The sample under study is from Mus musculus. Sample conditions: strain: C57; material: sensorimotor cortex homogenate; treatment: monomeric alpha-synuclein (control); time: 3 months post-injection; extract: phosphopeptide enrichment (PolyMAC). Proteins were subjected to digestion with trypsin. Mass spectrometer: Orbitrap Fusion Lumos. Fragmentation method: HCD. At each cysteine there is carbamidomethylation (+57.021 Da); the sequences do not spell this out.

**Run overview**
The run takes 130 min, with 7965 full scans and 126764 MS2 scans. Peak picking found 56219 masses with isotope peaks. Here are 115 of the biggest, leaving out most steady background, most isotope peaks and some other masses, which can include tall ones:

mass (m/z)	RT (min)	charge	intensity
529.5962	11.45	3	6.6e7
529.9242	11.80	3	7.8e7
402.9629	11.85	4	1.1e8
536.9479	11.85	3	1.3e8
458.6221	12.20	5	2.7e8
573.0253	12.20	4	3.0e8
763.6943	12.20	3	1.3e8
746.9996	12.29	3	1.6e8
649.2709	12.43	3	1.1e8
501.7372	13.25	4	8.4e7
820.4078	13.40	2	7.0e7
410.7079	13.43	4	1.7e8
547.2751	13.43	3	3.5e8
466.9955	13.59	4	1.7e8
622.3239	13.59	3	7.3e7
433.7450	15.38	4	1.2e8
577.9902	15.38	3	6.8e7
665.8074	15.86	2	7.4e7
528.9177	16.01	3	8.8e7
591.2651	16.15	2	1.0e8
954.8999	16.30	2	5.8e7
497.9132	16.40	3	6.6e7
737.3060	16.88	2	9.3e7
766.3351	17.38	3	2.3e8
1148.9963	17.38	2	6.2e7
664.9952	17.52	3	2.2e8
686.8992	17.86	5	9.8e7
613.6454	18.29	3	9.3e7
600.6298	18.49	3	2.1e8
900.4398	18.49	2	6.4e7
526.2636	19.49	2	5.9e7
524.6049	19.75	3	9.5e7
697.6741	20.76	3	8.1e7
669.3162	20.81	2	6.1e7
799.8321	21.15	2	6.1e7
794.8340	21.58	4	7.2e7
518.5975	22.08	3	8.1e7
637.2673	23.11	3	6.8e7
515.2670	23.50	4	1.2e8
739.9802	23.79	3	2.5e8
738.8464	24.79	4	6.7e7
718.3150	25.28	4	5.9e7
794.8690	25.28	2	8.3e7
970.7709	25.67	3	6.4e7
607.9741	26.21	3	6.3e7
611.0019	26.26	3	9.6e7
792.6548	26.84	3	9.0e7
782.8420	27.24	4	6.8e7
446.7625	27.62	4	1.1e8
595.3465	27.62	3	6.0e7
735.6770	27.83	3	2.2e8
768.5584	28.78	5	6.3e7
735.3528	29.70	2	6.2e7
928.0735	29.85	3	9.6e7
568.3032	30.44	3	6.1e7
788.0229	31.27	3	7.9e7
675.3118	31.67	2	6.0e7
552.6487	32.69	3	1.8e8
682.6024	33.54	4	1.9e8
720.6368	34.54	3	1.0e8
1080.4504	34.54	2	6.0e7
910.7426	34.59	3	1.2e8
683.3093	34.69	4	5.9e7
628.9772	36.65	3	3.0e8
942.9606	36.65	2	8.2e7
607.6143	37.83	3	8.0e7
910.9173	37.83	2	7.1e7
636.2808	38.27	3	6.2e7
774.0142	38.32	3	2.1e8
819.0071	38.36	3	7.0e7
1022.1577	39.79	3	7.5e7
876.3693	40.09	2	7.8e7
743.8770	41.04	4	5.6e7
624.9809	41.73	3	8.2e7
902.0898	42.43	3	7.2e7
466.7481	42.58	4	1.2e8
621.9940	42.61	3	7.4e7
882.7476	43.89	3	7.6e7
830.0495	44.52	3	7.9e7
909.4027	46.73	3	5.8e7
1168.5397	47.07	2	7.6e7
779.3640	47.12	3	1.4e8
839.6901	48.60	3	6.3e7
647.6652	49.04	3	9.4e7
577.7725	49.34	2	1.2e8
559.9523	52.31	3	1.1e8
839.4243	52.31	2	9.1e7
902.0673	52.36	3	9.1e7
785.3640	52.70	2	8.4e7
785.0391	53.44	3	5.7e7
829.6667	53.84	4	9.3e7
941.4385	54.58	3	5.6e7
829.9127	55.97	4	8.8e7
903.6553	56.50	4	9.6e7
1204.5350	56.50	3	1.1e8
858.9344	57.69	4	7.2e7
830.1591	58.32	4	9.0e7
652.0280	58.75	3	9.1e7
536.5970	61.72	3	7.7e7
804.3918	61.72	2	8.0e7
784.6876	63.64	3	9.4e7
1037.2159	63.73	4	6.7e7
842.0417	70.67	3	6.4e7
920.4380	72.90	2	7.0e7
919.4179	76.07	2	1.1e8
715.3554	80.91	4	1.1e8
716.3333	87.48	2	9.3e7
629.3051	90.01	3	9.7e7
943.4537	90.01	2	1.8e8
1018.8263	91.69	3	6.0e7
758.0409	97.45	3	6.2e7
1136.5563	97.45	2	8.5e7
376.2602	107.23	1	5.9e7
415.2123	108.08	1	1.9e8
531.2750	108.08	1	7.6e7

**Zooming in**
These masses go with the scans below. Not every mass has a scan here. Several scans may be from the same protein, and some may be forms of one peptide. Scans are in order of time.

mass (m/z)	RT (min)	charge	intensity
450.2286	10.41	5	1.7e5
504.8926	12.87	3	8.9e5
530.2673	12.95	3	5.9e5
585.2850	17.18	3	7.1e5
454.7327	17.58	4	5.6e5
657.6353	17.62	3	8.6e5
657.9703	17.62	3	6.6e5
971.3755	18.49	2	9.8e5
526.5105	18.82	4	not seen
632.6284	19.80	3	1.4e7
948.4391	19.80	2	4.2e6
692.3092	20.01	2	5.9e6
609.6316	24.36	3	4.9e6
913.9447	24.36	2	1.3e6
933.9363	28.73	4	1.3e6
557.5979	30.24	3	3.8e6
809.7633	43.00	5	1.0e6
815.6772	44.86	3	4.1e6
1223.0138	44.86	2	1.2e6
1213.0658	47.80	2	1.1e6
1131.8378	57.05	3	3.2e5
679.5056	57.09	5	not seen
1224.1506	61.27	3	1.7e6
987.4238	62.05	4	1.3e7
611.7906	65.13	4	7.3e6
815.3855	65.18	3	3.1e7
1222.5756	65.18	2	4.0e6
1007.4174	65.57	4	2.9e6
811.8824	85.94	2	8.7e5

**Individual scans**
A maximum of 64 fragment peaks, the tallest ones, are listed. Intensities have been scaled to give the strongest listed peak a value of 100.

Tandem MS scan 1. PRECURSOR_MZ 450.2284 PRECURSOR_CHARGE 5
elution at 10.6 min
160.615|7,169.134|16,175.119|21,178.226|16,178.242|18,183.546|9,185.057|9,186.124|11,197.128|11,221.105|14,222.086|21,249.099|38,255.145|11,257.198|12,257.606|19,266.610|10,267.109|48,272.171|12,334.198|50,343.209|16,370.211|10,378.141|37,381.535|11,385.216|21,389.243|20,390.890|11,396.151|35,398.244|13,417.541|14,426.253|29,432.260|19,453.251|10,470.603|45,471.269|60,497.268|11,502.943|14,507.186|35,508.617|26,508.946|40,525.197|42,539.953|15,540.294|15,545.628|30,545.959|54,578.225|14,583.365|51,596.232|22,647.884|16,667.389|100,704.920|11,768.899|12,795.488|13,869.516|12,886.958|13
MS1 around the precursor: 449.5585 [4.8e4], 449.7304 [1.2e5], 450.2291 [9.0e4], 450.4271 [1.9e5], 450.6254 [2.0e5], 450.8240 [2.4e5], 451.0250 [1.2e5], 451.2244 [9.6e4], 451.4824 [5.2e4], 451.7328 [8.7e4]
Peptide call: EHEEAENNEGGKKKPVQAPR (99%)
Source protein: Solute carrier family 12 member 5 (Slc12a5, Q91V14)
Fragment ions: {"175.119": "y1", "272.171": "y2", "343.209": "y3", "471.269": "y4", "667.389": "y6", "334.198": "y6(2+)", "795.488": "y7", "398.244": "y7(2+)", "583.365": "y11(2+)", "389.243": "y11(3+)", "647.884": "y12(2+)", "432.260": "y12(3+)", "267.109": "b2", "396.151": "b3", "525.197": "b4", "596.232": "b5", "255.145": "y2-17", "249.099": "b2-18", "378.141": "b3-18", "507.186": "b4-18", "578.225": "b5-18", "169.134": "int(PV-28)", "186.124": "int(GK)", "197.128": "int(PV)", "257.198": "int(KK)"}

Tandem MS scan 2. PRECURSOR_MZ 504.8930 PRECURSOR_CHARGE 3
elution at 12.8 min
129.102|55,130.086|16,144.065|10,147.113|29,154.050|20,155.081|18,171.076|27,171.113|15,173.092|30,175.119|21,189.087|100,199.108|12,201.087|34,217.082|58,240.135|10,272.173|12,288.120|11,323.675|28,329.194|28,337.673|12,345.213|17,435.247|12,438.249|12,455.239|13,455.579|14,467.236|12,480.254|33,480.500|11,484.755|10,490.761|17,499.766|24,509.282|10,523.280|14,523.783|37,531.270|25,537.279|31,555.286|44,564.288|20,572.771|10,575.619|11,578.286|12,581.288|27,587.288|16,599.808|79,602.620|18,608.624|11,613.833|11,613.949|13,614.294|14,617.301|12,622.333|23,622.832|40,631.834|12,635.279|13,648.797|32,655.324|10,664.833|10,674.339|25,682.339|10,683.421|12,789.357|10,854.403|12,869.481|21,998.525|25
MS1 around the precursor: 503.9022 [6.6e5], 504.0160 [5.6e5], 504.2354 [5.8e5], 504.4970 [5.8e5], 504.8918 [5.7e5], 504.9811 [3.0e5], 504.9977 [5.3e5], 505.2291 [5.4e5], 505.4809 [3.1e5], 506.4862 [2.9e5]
Peptide call: SEAEEGEVRT[Phospho]PTK (95%)
Source protein: Band 4.1-like protein 1 (Epb41l1, Q9Z2H5)
Fragment ions: {"147.113": "y1", "345.213": "y3", "648.797": "y11(2+)", "217.082": "b2", "288.120": "b3", "129.102": "y1-18", "130.086": "y1-17", "683.421": "y6-98", "869.481": "y8-98", "435.247": "y8-98(2+)", "998.525": "y9-98", "499.766": "y9-98(2+)", "564.288": "y10-98(2+)", "599.808": "y11-98(2+)", "189.087": "a2"}

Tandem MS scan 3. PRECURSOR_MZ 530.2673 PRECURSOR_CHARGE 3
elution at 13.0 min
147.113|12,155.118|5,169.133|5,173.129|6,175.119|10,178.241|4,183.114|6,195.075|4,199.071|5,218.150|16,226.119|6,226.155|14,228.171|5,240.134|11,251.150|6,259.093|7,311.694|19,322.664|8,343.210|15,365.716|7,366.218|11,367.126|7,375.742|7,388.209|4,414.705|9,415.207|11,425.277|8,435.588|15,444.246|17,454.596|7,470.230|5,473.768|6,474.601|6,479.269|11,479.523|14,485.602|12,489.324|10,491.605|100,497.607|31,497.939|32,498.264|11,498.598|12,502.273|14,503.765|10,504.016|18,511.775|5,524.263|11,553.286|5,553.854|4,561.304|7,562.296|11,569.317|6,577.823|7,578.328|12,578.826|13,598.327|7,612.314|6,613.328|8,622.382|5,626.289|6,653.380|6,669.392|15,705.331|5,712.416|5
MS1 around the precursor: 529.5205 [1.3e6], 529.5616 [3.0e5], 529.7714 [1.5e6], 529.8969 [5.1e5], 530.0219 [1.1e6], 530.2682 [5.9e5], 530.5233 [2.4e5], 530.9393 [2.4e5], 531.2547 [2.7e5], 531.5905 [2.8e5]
Peptide call: EGS[Phospho]EEKVKPPRPR (90%)
Source protein: Band 4.1-like protein 1 (Epb41l1, Q9Z2H5)
Fragment ions: {"175.119": "y1", "622.382": "y5", "311.694": "y5(2+)", "375.742": "y6(2+)", "425.277": "y7(2+)", "489.324": "y8(2+)", "497.607": "precursor-98(3+)", "524.263": "precursor-18(3+)", "497.939": "precursor-98(3+)+i"}

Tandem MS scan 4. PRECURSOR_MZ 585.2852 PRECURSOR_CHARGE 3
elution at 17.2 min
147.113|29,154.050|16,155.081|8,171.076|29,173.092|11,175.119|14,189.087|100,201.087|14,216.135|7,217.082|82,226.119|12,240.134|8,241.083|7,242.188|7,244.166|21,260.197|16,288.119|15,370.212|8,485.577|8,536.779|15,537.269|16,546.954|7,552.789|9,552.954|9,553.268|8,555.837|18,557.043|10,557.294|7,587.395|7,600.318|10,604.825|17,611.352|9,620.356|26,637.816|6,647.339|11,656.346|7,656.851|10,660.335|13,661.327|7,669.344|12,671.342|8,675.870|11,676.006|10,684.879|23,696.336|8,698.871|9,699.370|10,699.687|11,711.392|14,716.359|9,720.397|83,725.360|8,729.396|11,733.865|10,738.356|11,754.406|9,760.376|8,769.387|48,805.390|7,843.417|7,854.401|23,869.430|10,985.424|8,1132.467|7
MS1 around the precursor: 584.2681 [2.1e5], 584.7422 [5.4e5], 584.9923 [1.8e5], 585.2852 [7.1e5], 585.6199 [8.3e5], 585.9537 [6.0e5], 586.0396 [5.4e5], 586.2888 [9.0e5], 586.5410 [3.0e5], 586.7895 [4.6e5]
Relative to scan 2, this peptide measures about 241.18 Da heavier. The peaks in common include scan 2's b2, b3 and y1. Shifted by that mass, divided by the ion's charge: that scan's y11(2+) to 769.387 (y13(2+) here).
Peptide call: SEAEEGEVRT[Phospho]PTKIK (70%); or SEAEEGEVRTPT[Phospho]KIK (20%)
Source protein: Band 4.1-like protein 1 (Epb41l1, Q9Z2H5)
Fragment ions (best match): {"147.113": "y1", "260.197": "y2", "604.825": "y10(2+)", "669.344": "y11(2+)", "733.865": "y12(2+)", "769.387": "y13(2+)", "217.082": "b2", "288.119": "b3", "242.188": "y2-18", "555.837": "y10-98(2+)", "620.356": "y11-98(2+)", "660.335": "y11-18(2+)", "684.879": "y12-98(2+)", "725.360": "y12-17(2+)", "720.397": "y13-98(2+)", "760.376": "y13-18(2+)", "189.087": "a2", "173.092": "int(EA-28)", "201.087": "int(EA)"}

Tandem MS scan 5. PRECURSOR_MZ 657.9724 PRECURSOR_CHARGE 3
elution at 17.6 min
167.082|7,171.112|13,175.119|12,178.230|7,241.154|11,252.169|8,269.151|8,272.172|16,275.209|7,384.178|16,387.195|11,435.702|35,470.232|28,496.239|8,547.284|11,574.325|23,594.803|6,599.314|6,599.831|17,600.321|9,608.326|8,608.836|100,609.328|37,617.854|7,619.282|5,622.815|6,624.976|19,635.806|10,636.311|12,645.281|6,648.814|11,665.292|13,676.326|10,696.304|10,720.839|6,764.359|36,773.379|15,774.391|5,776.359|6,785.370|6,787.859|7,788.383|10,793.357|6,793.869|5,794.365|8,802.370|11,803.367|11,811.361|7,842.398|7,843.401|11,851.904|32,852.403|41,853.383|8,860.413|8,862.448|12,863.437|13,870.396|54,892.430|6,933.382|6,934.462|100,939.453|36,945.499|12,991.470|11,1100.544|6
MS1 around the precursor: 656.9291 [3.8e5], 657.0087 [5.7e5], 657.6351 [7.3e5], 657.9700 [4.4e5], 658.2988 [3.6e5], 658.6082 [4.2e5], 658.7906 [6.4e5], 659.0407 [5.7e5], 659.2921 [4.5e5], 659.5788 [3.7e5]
Peptide call: AVVYRETDPS[Phospho]PEERDK selected as M+1 (60%)
Source protein: Band 4.1-like protein 1 (Epb41l1, Q9Z2H5), if the peptide is right
Fragment ions: {"547.284": "y4", "676.326": "y5", "773.379": "y6", "387.195": "y6(2+)", "171.112": "b2", "934.462": "b8", "842.398": "y7-98", "939.453": "y8-98", "470.232": "y8-98(2+)", "720.839": "y12-98(2+)", "802.370": "y13-98(2+)", "851.904": "y14-98(2+)", "252.169": "b3-18", "1100.544": "b10-98", "624.976": "precursor-98(3+)", "843.401": "y7-98+i", "852.403": "y14-98(2+)+i"}

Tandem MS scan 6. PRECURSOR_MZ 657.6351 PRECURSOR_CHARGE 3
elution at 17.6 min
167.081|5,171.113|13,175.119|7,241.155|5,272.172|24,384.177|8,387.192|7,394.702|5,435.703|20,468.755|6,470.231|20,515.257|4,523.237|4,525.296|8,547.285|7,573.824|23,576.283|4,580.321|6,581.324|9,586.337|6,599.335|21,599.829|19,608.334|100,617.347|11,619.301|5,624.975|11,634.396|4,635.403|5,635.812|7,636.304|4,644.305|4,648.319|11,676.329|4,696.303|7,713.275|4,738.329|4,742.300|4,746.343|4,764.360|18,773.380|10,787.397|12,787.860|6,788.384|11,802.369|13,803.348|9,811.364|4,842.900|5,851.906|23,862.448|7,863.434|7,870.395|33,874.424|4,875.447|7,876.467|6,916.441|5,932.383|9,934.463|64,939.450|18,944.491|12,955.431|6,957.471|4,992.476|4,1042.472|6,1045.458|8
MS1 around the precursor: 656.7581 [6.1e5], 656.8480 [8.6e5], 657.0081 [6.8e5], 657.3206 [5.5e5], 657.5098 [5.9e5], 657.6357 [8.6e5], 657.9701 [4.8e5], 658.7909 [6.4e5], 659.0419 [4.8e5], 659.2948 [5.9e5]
Peptide call: AVVYRETDPS[Phospho]PEERDK (90%)
Source protein: Band 4.1-like protein 1 (Epb41l1, Q9Z2H5)
Fragment ions: {"547.285": "y4", "676.329": "y5", "773.380": "y6", "387.192": "y6(2+)", "171.113": "b2", "934.463": "b8", "939.450": "y8-98", "470.231": "y8-98(2+)", "802.369": "y13-98(2+)", "851.906": "y14-98(2+)", "624.975": "precursor-98(3+)"}

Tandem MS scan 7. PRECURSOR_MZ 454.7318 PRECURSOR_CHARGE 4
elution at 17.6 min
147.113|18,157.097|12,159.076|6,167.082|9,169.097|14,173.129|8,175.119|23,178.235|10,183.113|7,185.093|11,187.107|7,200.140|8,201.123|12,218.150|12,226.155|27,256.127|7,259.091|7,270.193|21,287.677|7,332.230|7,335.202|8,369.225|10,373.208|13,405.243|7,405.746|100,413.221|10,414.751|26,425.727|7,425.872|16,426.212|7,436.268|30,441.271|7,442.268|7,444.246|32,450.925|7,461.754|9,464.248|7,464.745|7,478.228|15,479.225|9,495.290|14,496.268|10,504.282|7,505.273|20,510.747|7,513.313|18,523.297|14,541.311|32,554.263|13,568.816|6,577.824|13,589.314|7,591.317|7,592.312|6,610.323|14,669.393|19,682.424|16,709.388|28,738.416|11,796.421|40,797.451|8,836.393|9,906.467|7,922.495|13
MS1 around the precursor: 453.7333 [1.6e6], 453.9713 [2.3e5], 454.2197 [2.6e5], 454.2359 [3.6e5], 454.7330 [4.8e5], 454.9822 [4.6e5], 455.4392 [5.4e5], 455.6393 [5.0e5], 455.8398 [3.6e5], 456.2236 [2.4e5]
Peptide call: RLPSSPASPSPKGT[Phospho]PEK (90%); or RLPSSPASPS[Phospho]PKGTPEK (5%)
Source protein: Band 4.1-like protein 1 (Epb41l1, Q9Z2H5)
Fragment ions (best match): {"147.113": "y1", "373.208": "y3", "187.107": "y3(2+)", "836.393": "y7", "510.747": "y9(2+)", "554.263": "y10(2+)", "425.872": "y12(3+)", "270.193": "b2", "541.311": "b5", "709.388": "b7", "796.421": "b8", "738.416": "y7-98", "413.221": "y8-98(2+)", "922.495": "y9-98", "461.754": "y9-98(2+)", "505.273": "y10-98(2+)", "589.314": "y12-98(2+)", "175.119": "b3-18(2+)", "436.268": "b4-18", "523.297": "b5-18", "513.313": "a5", "256.127": "int(SPA)"}

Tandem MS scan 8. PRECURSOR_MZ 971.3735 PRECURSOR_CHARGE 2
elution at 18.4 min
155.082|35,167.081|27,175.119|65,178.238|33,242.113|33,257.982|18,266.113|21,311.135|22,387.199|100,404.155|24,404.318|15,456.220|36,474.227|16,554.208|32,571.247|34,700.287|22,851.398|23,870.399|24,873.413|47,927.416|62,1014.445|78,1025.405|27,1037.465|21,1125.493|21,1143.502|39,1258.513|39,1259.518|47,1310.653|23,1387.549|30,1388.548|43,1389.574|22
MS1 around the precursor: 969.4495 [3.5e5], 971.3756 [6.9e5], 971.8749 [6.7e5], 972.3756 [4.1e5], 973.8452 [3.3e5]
Peptide call: GPSSQEDESGGLEDS[Phospho]PDR (99%)
Source protein: Band 4.1-like protein 1 (Epb41l1, Q9Z2H5)
Fragment ions: {"175.119": "y1", "387.199": "y3", "1025.405": "y9", "155.082": "b2", "242.113": "b3", "1388.548": "b14", "456.220": "y4-98", "571.247": "y5-98", "700.287": "y6-98", "870.399": "y8-98", "927.416": "y9-98", "1014.445": "y10-98", "1143.502": "y11-98", "1258.513": "y12-98", "1387.549": "y13-98", "311.135": "b4-18", "1259.518": "y12-98+i"}

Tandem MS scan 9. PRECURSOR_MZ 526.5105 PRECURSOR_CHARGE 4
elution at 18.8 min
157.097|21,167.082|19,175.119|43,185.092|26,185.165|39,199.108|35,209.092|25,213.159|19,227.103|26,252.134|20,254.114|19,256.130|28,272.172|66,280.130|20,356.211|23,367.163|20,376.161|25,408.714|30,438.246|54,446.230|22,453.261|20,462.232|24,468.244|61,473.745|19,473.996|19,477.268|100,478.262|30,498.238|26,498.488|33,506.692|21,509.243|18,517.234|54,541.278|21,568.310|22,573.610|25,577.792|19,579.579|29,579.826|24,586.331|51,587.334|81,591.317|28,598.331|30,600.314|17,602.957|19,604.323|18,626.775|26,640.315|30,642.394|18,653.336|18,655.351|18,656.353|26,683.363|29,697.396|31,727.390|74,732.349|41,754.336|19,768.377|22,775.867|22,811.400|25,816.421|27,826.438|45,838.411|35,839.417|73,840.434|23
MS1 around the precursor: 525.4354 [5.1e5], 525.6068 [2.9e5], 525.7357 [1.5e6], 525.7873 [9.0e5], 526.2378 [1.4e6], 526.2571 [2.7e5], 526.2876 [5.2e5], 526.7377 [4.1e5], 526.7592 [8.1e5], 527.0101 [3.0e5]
Peptide call: LPSSPASPSPKGT[Phospho]PEKASER (45%); or LPSSPASPS[Phospho]PKGTPEKASER (40%)
Source protein: Band 4.1-like protein 1 (Epb41l1, Q9Z2H5)
Fragment ions (best match): {"175.119": "y1", "462.232": "y4", "816.421": "y7", "408.714": "y7(2+)", "732.349": "y13(2+)", "775.867": "y14(2+)", "573.610": "y16(3+)", "498.238": "y19(4+)", "591.317": "y11-98(2+)", "683.363": "y13-98(2+)", "498.488": "y19(4+)+i"}

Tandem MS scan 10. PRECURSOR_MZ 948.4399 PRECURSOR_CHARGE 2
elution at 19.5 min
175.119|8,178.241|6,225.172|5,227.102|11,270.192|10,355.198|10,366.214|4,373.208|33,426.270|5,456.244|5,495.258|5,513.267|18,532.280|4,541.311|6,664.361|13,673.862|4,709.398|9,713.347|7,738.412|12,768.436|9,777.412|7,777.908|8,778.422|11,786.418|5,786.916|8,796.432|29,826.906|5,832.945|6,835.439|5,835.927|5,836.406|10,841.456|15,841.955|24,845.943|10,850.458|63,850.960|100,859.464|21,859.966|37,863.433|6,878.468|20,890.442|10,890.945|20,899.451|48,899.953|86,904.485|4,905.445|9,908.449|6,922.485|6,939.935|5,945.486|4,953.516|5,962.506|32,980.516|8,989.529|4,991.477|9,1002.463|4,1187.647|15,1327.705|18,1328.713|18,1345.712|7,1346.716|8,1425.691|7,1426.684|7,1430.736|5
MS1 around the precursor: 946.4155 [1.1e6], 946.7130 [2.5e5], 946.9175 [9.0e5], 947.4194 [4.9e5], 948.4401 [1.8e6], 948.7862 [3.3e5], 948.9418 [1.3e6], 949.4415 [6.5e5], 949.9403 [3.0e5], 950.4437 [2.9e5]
Relative to scan 7, the neutral mass is about 79.97 Da heavier. Recurring here: scan 7's b2, b5, b7, b8 and y3.
Peptide call: RLPSSPASPS[Phospho]PKGT[Phospho]PEK (98%)
Source protein: Band 4.1-like protein 1 (Epb41l1, Q9Z2H5)
Fragment ions: {"373.208": "y3", "270.192": "b2", "541.311": "b5", "709.398": "b7", "796.432": "b8", "355.198": "y3-18", "456.244": "y4-98", "513.267": "y5-98", "738.412": "y7-98", "1002.463": "y9-98", "778.422": "b8-18", "962.506": "b10-98", "1187.647": "b12-98", "1425.691": "b14-98", "713.347": "b14-98(2+)", "768.436": "a8", "899.451": "precursor-98(2+)", "939.935": "precursor-17(2+)", "899.953": "precursor-98(2+)+i", "1426.684": "b14-98+i"}

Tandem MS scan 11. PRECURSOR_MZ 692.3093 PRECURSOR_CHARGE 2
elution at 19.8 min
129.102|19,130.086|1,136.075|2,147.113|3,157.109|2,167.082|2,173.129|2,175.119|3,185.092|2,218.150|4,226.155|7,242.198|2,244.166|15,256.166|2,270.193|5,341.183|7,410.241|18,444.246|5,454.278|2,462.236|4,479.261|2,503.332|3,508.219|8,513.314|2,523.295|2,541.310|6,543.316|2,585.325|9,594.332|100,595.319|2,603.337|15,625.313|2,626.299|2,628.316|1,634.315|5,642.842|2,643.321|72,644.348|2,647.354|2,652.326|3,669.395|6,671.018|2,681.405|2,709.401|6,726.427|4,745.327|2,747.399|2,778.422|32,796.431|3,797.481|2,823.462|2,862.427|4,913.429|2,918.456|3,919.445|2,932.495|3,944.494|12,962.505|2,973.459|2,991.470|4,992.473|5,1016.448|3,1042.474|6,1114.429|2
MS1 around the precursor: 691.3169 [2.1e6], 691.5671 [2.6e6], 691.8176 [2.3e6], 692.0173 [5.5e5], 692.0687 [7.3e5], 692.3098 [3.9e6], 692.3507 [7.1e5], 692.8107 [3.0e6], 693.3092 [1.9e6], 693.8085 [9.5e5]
Against scan 7, this peptide measures about 432.29 Da lighter. Recurring here: scan 7's b2, b5, b7 and y1.
Peptide call: RLPSSPAS[Phospho]PS[Phospho]PK (99%)
Source protein: Band 4.1-like protein 1 (Epb41l1, Q9Z2H5)
Fragment ions: {"147.113": "y1", "244.166": "y2", "508.219": "y4", "1114.429": "y10", "270.193": "b2", "454.278": "b4", "541.310": "b5", "709.401": "b7", "973.459": "b9", "129.102": "y1-18", "130.086": "y1-17", "226.155": "y2-18", "410.241": "y4-98", "745.327": "y7-98", "1016.448": "y10-98", "523.295": "b5-18", "778.422": "b8-98", "1042.474": "b10-98", "242.198": "a2", "513.314": "a5", "681.405": "a7", "643.321": "precursor-98(2+)", "167.082": "int(PS-18)", "185.092": "int(PS)"}

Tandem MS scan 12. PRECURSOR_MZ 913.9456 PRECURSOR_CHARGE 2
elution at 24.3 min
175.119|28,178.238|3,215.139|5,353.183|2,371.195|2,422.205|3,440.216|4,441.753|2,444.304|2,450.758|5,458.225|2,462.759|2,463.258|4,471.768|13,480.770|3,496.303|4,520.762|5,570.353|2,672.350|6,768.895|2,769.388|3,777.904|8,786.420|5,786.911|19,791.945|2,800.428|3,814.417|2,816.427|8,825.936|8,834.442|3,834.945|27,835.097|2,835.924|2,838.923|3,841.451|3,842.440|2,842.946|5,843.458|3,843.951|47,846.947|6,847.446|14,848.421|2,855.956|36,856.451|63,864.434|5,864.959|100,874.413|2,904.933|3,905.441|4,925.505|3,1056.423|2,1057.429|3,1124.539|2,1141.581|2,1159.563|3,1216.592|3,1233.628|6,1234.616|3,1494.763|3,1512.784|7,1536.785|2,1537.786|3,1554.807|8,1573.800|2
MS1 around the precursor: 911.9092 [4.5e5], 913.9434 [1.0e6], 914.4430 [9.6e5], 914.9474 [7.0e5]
Peptide call: EIQSITDESRGS[Phospho]IRR (95%)
Source protein: Solute carrier family 12 member 5 (Slc12a5, Q91V14)
Fragment ions: {"175.119": "y1", "444.304": "y3", "520.762": "y8(2+)", "371.195": "b3", "458.225": "b4", "672.350": "b6", "1159.563": "b10", "1216.592": "b11", "570.353": "y5-98", "471.768": "y8-98(2+)", "800.428": "y14-98(2+)", "353.183": "b3-18", "440.216": "b4-18", "769.388": "b7-18", "1554.807": "b14-98", "777.904": "b14-98(2+)", "215.139": "a2", "864.959": "precursor-98(2+)", "904.933": "precursor-18(2+)", "905.441": "precursor-17(2+)"}

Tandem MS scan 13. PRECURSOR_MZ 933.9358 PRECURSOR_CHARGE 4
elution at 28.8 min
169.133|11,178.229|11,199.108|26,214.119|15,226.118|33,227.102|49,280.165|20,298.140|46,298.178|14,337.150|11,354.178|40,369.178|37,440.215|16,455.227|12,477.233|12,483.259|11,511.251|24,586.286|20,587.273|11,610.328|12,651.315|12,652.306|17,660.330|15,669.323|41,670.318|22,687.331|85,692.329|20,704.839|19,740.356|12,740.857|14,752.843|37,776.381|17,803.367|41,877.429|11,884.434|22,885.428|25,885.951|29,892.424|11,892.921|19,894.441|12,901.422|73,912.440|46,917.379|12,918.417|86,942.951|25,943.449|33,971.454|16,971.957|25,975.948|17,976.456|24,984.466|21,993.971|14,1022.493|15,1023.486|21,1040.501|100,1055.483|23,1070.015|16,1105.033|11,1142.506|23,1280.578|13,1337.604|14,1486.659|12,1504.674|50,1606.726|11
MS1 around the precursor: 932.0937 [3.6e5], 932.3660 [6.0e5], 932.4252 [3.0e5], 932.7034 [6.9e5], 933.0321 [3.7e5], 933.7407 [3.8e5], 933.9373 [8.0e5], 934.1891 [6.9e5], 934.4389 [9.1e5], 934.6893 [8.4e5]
Peptide call: KAQEETPQQPEAAAAVTT[Phospho]PVTPAGHSHPETNSNEK (95%)
Source protein: Band 4.1-like protein 1 (Epb41l1, Q9Z2H5)
Fragment ions: {"477.233": "y4", "692.329": "y6", "918.417": "y8", "1055.483": "y9", "1142.506": "y10", "1504.674": "y14", "752.843": "y14(2+)", "803.367": "y15(2+)", "901.422": "y17(2+)", "586.286": "b5", "687.331": "b6", "912.440": "b8", "1040.501": "b9", "669.323": "b12(2+)", "704.839": "b13(2+)", "740.356": "b14(2+)", "971.454": "b28(3+)", "1486.659": "y14-18", "892.424": "y17-18(2+)", "892.921": "y17-17(2+)", "942.951": "y18-98(2+)", "440.215": "b4-17", "894.441": "b8-18", "1022.493": "b9-18", "1023.486": "b9-17", "199.108": "int(TP)", "214.119": "int(AAA)", "226.118": "int(PQ)", "227.102": "int(PE)", "280.165": "int(PVT-18)", "298.140": "int(PEA)", "298.178": "int(PVT)", "354.178": "int(PQQ)", "369.178": "int(PEAA)", "455.227": "int(TPQQ)", "511.251": "int(PEAAAA)", "587.273": "int(PAGHSH)", "651.315": "int(PQQPEA)", "740.857": "b14(2+)+i", "943.449": "y18-98(2+)+i"}

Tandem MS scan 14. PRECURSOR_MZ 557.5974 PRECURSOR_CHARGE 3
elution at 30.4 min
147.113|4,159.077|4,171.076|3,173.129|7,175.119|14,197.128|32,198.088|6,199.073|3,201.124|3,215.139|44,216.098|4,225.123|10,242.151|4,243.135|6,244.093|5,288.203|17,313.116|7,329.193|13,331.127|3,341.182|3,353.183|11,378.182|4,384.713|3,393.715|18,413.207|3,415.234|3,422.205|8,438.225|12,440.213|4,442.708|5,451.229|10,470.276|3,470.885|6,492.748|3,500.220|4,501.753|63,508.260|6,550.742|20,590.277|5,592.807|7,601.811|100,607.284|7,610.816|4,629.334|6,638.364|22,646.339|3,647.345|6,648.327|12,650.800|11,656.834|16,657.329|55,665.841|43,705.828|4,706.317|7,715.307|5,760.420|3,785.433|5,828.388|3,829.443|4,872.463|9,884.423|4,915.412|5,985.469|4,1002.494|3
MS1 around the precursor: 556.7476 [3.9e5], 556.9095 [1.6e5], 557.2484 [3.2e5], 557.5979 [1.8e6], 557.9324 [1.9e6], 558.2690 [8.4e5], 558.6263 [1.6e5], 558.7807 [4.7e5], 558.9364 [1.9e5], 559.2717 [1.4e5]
Against scan 12, the neutral mass is about 156.11 Da lighter. The peaks in common include scan 12's y1. Moved by the same mass, divided by the ion's charge: scan 12's y3 to 288.203 (y2 here), y8(2+) to 442.708 (y7(2+) here).
Peptide call: EIQSITDES[Phospho]RGSIR (70%); or EIQSITDESRGS[Phospho]IR (25%)
Source protein: Solute carrier family 12 member 5 (Slc12a5, Q91V14)
Fragment ions (best match): {"175.119": "y1", "288.203": "y2", "378.182": "y6(2+)", "442.708": "y7(2+)", "500.220": "y8(2+)", "550.742": "y9(2+)", "607.284": "y10(2+)", "650.800": "y11(2+)", "243.135": "b2", "415.234": "y4-17", "329.193": "y6-98(2+)", "393.715": "y7-98(2+)", "451.229": "y8-98(2+)", "1002.494": "y9-98", "501.753": "y9-98(2+)", "601.811": "y11-98(2+)", "665.841": "y12-98(2+)", "705.828": "y12-18(2+)", "706.317": "y12-17(2+)", "225.123": "b2-18", "353.183": "b3-18", "440.213": "b4-18", "215.139": "a2", "173.129": "int(SI-28)", "198.088": "int(QS-18)", "201.124": "int(SI)", "216.098": "int(QS)", "242.151": "int(IQ)"}
Apparently also in the isolation window: DQSFPTPAPR (2+, m/z 558.28): b2 244.093, b3 331.127, y6 638.364, y7 785.433, y8 872.463

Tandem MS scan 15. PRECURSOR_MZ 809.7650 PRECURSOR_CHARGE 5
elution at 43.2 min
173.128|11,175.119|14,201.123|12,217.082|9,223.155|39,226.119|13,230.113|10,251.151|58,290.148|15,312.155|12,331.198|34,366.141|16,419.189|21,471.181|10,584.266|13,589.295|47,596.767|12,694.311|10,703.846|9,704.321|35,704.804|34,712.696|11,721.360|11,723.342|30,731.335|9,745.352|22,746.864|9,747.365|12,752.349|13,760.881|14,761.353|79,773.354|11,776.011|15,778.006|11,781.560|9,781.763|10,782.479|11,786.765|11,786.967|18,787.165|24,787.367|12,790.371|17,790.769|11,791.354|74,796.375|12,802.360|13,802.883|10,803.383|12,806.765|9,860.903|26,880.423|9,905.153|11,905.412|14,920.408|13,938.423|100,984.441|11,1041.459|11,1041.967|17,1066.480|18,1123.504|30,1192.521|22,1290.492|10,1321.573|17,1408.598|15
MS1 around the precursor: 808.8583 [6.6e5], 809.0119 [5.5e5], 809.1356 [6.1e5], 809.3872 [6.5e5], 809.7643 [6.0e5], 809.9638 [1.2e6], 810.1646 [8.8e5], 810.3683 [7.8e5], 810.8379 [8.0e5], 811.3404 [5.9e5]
Peptide call: HLTQQDTRPAEQSLDMDDKDY[Phospho]SEADGLSERTTPSK (40%); or HLTQQDTRPAEQSLDMDDKDYSEADGLSERTT[Phospho]PSK (10%)
Source protein: Band 4.1-like protein 1 (Epb41l1, Q9Z2H5), if the peptide is right
Fragment ions (best match): {"331.198": "y3", "251.151": "b2", "723.342": "b6", "746.864": "b13(2+)", "860.903": "b15(2+)", "1041.459": "b18(2+)", "223.155": "a2", "747.365": "b13(2+)+i", "1041.967": "b18(2+)+i"}

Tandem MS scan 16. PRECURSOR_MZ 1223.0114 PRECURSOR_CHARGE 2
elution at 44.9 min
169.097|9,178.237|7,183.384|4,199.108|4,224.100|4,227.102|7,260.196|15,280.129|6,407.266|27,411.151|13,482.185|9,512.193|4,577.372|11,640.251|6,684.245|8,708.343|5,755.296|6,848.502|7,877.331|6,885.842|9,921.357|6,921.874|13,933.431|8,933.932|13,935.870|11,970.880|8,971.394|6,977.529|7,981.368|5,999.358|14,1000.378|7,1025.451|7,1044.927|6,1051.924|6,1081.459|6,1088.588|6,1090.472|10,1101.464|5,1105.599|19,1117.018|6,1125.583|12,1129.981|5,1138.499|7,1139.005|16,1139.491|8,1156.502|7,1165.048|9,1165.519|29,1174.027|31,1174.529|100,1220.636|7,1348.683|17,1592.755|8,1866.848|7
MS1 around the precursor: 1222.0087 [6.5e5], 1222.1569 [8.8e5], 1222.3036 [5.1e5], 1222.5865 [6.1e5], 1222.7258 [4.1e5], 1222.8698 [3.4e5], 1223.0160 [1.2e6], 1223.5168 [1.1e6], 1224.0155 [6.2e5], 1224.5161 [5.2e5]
Peptide call: APES[Phospho]DTGDEDQDQERDAVFLK (98%)
Source protein: a variant or close relative of Band 4.1-like protein 1 (Epb41l1, Q9Z2H5)
Fragment ions: {"260.196": "y2", "407.266": "y3", "577.372": "y5", "848.502": "y7", "1105.599": "y9", "1220.636": "y10", "1348.683": "y11", "1592.755": "y13", "933.431": "y16(2+)", "169.097": "b2", "1025.451": "y18-98(2+)", "1138.499": "y20-98(2+)", "280.129": "b3-18", "482.185": "b5-98", "999.358": "b10-98", "885.842": "b16-98(2+)", "921.357": "b17-98(2+)", "1174.027": "precursor-98(2+)", "199.108": "int(PE-28)", "227.102": "int(PE)", "933.932": "y16(2+)+i", "1139.005": "y20-98(2+)+i"}

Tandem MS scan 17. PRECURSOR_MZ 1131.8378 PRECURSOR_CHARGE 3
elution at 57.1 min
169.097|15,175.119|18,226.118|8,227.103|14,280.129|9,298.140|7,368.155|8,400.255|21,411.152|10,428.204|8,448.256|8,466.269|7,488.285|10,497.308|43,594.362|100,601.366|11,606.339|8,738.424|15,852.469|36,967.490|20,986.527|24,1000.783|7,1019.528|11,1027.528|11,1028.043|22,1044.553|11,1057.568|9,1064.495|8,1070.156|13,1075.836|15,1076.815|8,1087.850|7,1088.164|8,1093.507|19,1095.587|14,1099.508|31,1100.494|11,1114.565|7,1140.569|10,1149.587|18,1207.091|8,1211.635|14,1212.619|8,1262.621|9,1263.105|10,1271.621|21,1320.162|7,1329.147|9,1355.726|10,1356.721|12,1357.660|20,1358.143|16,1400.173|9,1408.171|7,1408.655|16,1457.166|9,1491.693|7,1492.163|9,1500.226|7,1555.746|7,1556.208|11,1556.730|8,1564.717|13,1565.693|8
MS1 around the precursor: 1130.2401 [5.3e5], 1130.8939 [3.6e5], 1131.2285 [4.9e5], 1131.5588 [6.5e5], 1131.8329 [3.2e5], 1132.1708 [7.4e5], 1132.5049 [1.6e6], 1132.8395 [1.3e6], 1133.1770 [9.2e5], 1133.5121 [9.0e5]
Peptide call: APES[Phospho]DTGDEDQDQERDAVFLKDNHLAIER (60%); or APESDT[Phospho]GDEDQDQERDAVFLKDNHLAIER (30%)
Source protein: a variant or close relative of Band 4.1-like protein 1 (Epb41l1, Q9Z2H5)
Fragment ions (best match): {"175.119": "y1", "488.285": "y4", "601.366": "y5", "738.424": "y6", "852.469": "y7", "967.490": "y8", "1095.587": "y9", "1355.726": "y11", "1027.528": "y17(2+)", "169.097": "b2", "298.140": "b3", "1140.569": "y19-17(2+)", "280.129": "b3-18", "1356.721": "y11+i"}

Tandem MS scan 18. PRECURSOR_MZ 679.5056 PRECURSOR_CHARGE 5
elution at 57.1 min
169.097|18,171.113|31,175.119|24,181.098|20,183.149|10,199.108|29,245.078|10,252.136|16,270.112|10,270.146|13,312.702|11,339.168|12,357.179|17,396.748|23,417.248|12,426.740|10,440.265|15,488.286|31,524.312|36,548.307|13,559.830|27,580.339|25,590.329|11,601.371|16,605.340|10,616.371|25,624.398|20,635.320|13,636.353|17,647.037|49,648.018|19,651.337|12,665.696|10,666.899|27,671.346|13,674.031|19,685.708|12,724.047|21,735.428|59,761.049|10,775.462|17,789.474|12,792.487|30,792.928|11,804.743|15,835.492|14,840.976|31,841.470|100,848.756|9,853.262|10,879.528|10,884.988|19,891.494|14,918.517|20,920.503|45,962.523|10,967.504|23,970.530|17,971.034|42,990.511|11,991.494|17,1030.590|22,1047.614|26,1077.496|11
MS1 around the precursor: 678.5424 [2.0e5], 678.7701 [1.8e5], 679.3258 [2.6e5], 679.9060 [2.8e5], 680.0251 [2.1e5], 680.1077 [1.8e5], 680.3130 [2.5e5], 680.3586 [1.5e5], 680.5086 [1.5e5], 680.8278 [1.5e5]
Peptide call: APES[Phospho]DTGDEDQDQERDAVFLKDNHLAIER (60%); or APESDT[Phospho]GDEDQDQERDAVFLKDNHLAIER (30%)
Source protein: a variant or close relative of Band 4.1-like protein 1 (Epb41l1, Q9Z2H5)
Fragment ions (best match): {"175.119": "y1", "417.248": "y3", "488.286": "y4", "601.371": "y5", "426.740": "y7(2+)", "967.504": "y8", "548.307": "y9(2+)", "804.743": "y20(3+)", "169.097": "b2", "853.262": "b8", "270.146": "a3"}

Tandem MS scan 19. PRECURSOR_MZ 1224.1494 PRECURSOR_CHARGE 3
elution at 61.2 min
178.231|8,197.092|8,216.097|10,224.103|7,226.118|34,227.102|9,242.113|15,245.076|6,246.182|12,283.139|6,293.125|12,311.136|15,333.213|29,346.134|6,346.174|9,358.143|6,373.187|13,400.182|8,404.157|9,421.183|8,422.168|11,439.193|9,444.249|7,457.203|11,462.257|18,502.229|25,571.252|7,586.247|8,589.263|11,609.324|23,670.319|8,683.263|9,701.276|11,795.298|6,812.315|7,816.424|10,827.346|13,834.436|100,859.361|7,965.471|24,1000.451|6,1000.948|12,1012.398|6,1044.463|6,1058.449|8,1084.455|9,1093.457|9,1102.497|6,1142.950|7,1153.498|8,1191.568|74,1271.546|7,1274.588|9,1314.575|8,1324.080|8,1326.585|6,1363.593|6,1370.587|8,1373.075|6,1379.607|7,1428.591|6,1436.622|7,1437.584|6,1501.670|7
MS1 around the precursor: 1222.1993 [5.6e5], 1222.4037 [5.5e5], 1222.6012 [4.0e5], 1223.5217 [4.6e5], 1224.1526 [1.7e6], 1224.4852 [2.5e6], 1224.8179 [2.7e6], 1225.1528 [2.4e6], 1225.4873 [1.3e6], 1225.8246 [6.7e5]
Peptide call: GPSSQEDESGGLEDS[Phospho]PDRGACST[Phospho]PEMPQFESVK (55%); or GPSSQEDESGGLEDS[Phospho]PDRGACS[Phospho]TPEMPQFESVK (20%); or GPSSQEDES[Phospho]GGLEDSPDRGACST[Phospho]PEMPQFESVK (5%)
Source protein: Band 4.1-like protein 1 (Epb41l1, Q9Z2H5)
Fragment ions (best match): {"246.182": "y2", "333.213": "y3", "462.257": "y4", "609.324": "y5", "834.436": "y7", "965.471": "y8", "1191.568": "y10", "1058.449": "y18(2+)", "242.113": "b3", "457.203": "b5", "586.247": "b6", "701.276": "b7", "444.249": "y4-18", "816.424": "y7-18", "1271.546": "y22-98(2+)", "224.103": "b3-18", "311.136": "b4-18", "439.193": "b5-18", "683.263": "b7-18", "216.097": "int(SQ)", "226.118": "int(PQ)", "227.102": "int(PE)", "245.076": "int(ED)", "358.143": "int(PEM)", "373.187": "int(PQF)", "400.182": "int(PSSQ)", "502.229": "int(PQFE)", "589.263": "int(PQFES)"}

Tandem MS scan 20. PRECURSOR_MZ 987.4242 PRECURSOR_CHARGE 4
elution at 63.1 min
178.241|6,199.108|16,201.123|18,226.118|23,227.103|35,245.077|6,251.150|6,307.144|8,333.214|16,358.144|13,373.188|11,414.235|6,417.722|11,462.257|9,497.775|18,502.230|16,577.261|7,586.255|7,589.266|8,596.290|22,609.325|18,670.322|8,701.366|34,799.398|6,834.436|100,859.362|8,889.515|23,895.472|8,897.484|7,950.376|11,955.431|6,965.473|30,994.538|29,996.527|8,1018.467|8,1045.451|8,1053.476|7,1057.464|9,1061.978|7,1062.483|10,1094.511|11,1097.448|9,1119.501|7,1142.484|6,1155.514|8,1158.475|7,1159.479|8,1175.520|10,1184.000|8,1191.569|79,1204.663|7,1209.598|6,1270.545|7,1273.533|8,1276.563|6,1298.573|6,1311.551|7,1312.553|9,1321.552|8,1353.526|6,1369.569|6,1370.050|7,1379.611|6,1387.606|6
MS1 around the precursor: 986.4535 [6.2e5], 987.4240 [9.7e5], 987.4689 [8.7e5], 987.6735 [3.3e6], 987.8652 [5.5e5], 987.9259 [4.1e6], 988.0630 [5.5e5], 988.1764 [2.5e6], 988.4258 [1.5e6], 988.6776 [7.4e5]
Peptide call: DLKGPSSQEDES[Phospho]GGLEDSPDRGACSTPEMPQFESVK (30%); or DLKGPS[Phospho]SQEDESGGLEDSPDRGACSTPEMPQFESVK (25%); or DLKGPSS[Phospho]QEDESGGLEDSPDRGACSTPEMPQFESVK (25%); or DLKGPSSQEDESGGLEDS[Phospho]PDRGACSTPEMPQFESVK (10%)
Source protein: Band 4.1-like protein 1 (Epb41l1, Q9Z2H5)
Fragment ions (best match): {"333.214": "y3", "462.257": "y4", "609.325": "y5", "834.436": "y7", "417.722": "y7(2+)", "965.473": "y8", "1094.511": "y9", "1191.569": "y10", "596.290": "y10(2+)", "1018.467": "y18(2+)", "1061.978": "y19(2+)", "1119.501": "y20(2+)", "1184.000": "y21(2+)", "414.235": "b4", "1057.464": "b10", "1353.526": "b12", "1053.476": "y19-17(2+)", "1175.520": "y21-17(2+)", "199.108": "b4-17(2+)", "1312.553": "b13-98", "1369.569": "b14-98", "1155.514": "b23-98(2+)", "1370.050": "b26-17(2+)", "201.123": "a2", "226.118": "int(PQ)", "227.103": "int(PE)", "245.077": "int(ED)", "358.144": "int(PEM)", "373.188": "int(PQF)", "502.230": "int(PQFE)", "589.266": "int(PQFES)", "1062.483": "y19(2+)+i"}

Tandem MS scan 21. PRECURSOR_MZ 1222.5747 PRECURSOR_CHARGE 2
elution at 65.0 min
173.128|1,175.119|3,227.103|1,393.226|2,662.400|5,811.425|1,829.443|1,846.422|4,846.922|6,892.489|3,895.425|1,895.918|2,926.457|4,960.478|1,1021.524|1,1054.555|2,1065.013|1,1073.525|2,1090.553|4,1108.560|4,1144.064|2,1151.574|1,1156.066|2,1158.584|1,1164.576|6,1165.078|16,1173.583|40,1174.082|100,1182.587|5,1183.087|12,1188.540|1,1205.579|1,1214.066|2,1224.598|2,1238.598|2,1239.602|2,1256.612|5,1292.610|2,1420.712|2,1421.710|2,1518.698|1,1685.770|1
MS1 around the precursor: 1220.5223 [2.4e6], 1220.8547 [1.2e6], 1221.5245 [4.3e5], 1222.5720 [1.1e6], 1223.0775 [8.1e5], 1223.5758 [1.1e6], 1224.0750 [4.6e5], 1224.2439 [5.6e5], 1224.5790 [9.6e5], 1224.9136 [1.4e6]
Peptide call: SLPELDRDKSDS[Phospho]ETEGLVFAR (90%); or SLPELDRDKS[Phospho]DSETEGLVFAR (5%)
Source protein: a variant or close relative of Band 4.1-like protein 1 (Epb41l1, Q9Z2H5)
Fragment ions (best match): {"175.119": "y1", "393.226": "y3", "662.400": "y6", "892.489": "y8", "1021.524": "y9", "1188.540": "y10", "1518.698": "y13", "811.425": "b7", "926.457": "b8", "1054.555": "b9", "1256.612": "b11", "1090.553": "y10-98", "1205.579": "y11-98", "1292.610": "y12-98", "1420.712": "y13-98", "846.422": "y15-98(2+)", "960.478": "y17-98(2+)", "1073.525": "y19-98(2+)", "1238.598": "b11-18", "173.128": "a2", "1173.583": "precursor-98(2+)", "1214.066": "precursor-17(2+)", "846.922": "y15-98(2+)+i", "1174.082": "precursor-98(2+)+i", "1239.602": "b11-18+i", "1421.710": "y13-98+i"}

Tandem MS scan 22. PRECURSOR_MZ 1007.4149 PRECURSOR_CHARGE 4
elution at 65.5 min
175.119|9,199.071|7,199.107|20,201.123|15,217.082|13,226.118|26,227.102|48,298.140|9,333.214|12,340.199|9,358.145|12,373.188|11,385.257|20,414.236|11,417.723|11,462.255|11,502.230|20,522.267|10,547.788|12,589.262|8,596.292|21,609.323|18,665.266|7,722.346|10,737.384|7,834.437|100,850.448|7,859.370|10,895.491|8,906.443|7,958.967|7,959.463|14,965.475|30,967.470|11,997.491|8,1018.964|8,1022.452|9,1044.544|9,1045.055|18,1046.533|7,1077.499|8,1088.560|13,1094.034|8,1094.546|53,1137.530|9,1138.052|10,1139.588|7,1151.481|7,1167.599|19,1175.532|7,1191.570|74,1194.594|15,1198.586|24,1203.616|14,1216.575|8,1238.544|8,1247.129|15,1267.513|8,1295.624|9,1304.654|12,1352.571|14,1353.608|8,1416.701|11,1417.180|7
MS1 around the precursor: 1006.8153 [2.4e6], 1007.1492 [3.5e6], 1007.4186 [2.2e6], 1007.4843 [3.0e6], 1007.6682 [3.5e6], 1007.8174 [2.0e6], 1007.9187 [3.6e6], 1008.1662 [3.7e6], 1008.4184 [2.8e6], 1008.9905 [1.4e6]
Peptide call: unidentified

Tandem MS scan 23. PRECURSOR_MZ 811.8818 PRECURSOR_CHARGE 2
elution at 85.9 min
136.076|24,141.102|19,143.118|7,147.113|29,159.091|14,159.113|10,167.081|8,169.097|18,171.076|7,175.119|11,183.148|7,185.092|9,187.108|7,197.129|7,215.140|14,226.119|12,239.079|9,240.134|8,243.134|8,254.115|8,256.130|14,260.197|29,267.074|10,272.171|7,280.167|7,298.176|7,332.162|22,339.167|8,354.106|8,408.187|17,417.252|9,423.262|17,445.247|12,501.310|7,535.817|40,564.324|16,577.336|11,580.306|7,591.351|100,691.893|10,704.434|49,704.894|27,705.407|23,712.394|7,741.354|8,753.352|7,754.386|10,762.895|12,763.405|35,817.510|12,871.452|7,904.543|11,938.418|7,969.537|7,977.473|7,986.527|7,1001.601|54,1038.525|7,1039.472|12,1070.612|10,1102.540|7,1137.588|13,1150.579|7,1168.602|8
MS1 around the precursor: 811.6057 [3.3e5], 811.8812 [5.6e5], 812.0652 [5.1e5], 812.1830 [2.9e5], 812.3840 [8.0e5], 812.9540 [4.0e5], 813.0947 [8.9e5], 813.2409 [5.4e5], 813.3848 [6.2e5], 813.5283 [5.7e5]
Peptide call: S[Phospho]VSTS[Phospho]PSILPAYLK (75%); or SVS[Phospho]TS[Phospho]PSILPAYLK (25%)
Source protein: G protein-regulated inducer of neurite outgrowth 3 (Gprin3, Q8BWS5)
Fragment ions (best match): {"147.113": "y1", "260.197": "y2", "423.262": "y3", "591.351": "y5", "704.434": "y6", "817.510": "y7", "904.543": "y8", "1001.601": "y9", "501.310": "y9(2+)", "1168.602": "y10", "267.074": "b2", "354.106": "b3", "535.817": "y10-98(2+)", "169.097": "b2-98", "256.130": "b3-98", "239.079": "a2", "762.895": "precursor-98(2+)", "159.113": "int(VS-28)", "167.081": "int(PS-18)", "185.092": "int(PS)", "187.108": "int(VS)", "280.167": "int(PSI-18)", "298.176": "int(PSI)", "332.162": "int(PAY)", "445.247": "int(LPAY)", "136.076": "imm(Y)"}

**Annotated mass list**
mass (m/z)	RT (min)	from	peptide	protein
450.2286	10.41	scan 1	EHEEAENNEGGKKKPVQAPR	Slc12a5
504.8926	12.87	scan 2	SEAEEGEVRT[Phospho]PTK	Epb41l1
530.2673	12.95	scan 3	EGS[Phospho]EEKVKPPRPR	Epb41l1
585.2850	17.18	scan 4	SEAEEGEVRT[Phospho]PTKIK (site uncertain)	Epb41l1
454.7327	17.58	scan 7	RLPSSPASPSPKGT[Phospho]PEK (site uncertain)	Epb41l1
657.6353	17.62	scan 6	AVVYRETDPS[Phospho]PEERDK	Epb41l1
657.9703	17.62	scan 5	AVVYRETDPS[Phospho]PEERDK selected as M+1 (uncertain)	Epb41l1, if the peptide is right
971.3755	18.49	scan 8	GPSSQEDESGGLEDS[Phospho]PDR	Epb41l1
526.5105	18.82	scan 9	LPSSPASPSPKGT[Phospho]PEKASER (site uncertain)	Epb41l1
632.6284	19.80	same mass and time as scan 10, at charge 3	RLPSSPASPS[Phospho]PKGT[Phospho]PEK	Epb41l1
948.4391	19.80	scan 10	RLPSSPASPS[Phospho]PKGT[Phospho]PEK	Epb41l1
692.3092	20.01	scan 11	RLPSSPAS[Phospho]PS[Phospho]PK	Epb41l1
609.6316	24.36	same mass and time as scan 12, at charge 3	EIQSITDESRGS[Phospho]IRR	Slc12a5
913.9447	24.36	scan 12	EIQSITDESRGS[Phospho]IRR	Slc12a5
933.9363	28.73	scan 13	KAQEETPQQPEAAAAVTT[Phospho]PVTPAGHSHPETNSNEK	Epb41l1
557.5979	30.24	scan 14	EIQSITDES[Phospho]RGSIR (site uncertain)	Slc12a5
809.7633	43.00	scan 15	HLTQQDTRPAEQSLDMDDKDY[Phospho]SEADGLSERTTPSK (only a guess)	Epb41l1, if the peptide is right
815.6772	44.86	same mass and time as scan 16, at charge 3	APES[Phospho]DTGDEDQDQERDAVFLK	a variant or close relative of Epb41l1
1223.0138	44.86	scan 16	APES[Phospho]DTGDEDQDQERDAVFLK	a variant or close relative of Epb41l1
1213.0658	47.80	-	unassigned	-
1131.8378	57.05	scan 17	APES[Phospho]DTGDEDQDQERDAVFLKDNHLAIER (site uncertain)	a variant or close relative of Epb41l1
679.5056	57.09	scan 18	APES[Phospho]DTGDEDQDQERDAVFLKDNHLAIER (site uncertain)	a variant or close relative of Epb41l1
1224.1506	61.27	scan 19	GPSSQEDESGGLEDS[Phospho]PDRGACST[Phospho]PEMPQFESVK (site uncertain)	Epb41l1
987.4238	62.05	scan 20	DLKGPSSQEDES[Phospho]GGLEDSPDRGACSTPEMPQFESVK (site uncertain)	Epb41l1
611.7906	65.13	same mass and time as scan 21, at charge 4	SLPELDRDKSDS[Phospho]ETEGLVFAR (site uncertain)	a variant or close relative of Epb41l1
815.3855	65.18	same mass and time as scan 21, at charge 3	SLPELDRDKSDS[Phospho]ETEGLVFAR (site uncertain)	a variant or close relative of Epb41l1
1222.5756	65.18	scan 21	SLPELDRDKSDS[Phospho]ETEGLVFAR (site uncertain)	a variant or close relative of Epb41l1
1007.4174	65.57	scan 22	unassigned	-
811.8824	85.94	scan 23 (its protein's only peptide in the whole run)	S[Phospho]VSTS[Phospho]PSILPAYLK (site uncertain)	Gprin3 (rests on one peptide)

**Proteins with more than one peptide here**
- Scans 1, 12 and 14: 3 peptides of Solute carrier family 12 member 5 (Slc12a5, Q91V14). These scans cover residues 100-119 and 952-966 of its 1138 residues.
- Scans 2, 3, 4, 6, 7, 8, 9, 10, 11, 13, 16, 17, 18, 19, 20 and 21: 14 peptides of Band 4.1-like protein 1 (Epb41l1, Q9Z2H5) or of its close relatives. Scans 5 and 15 may belong here too.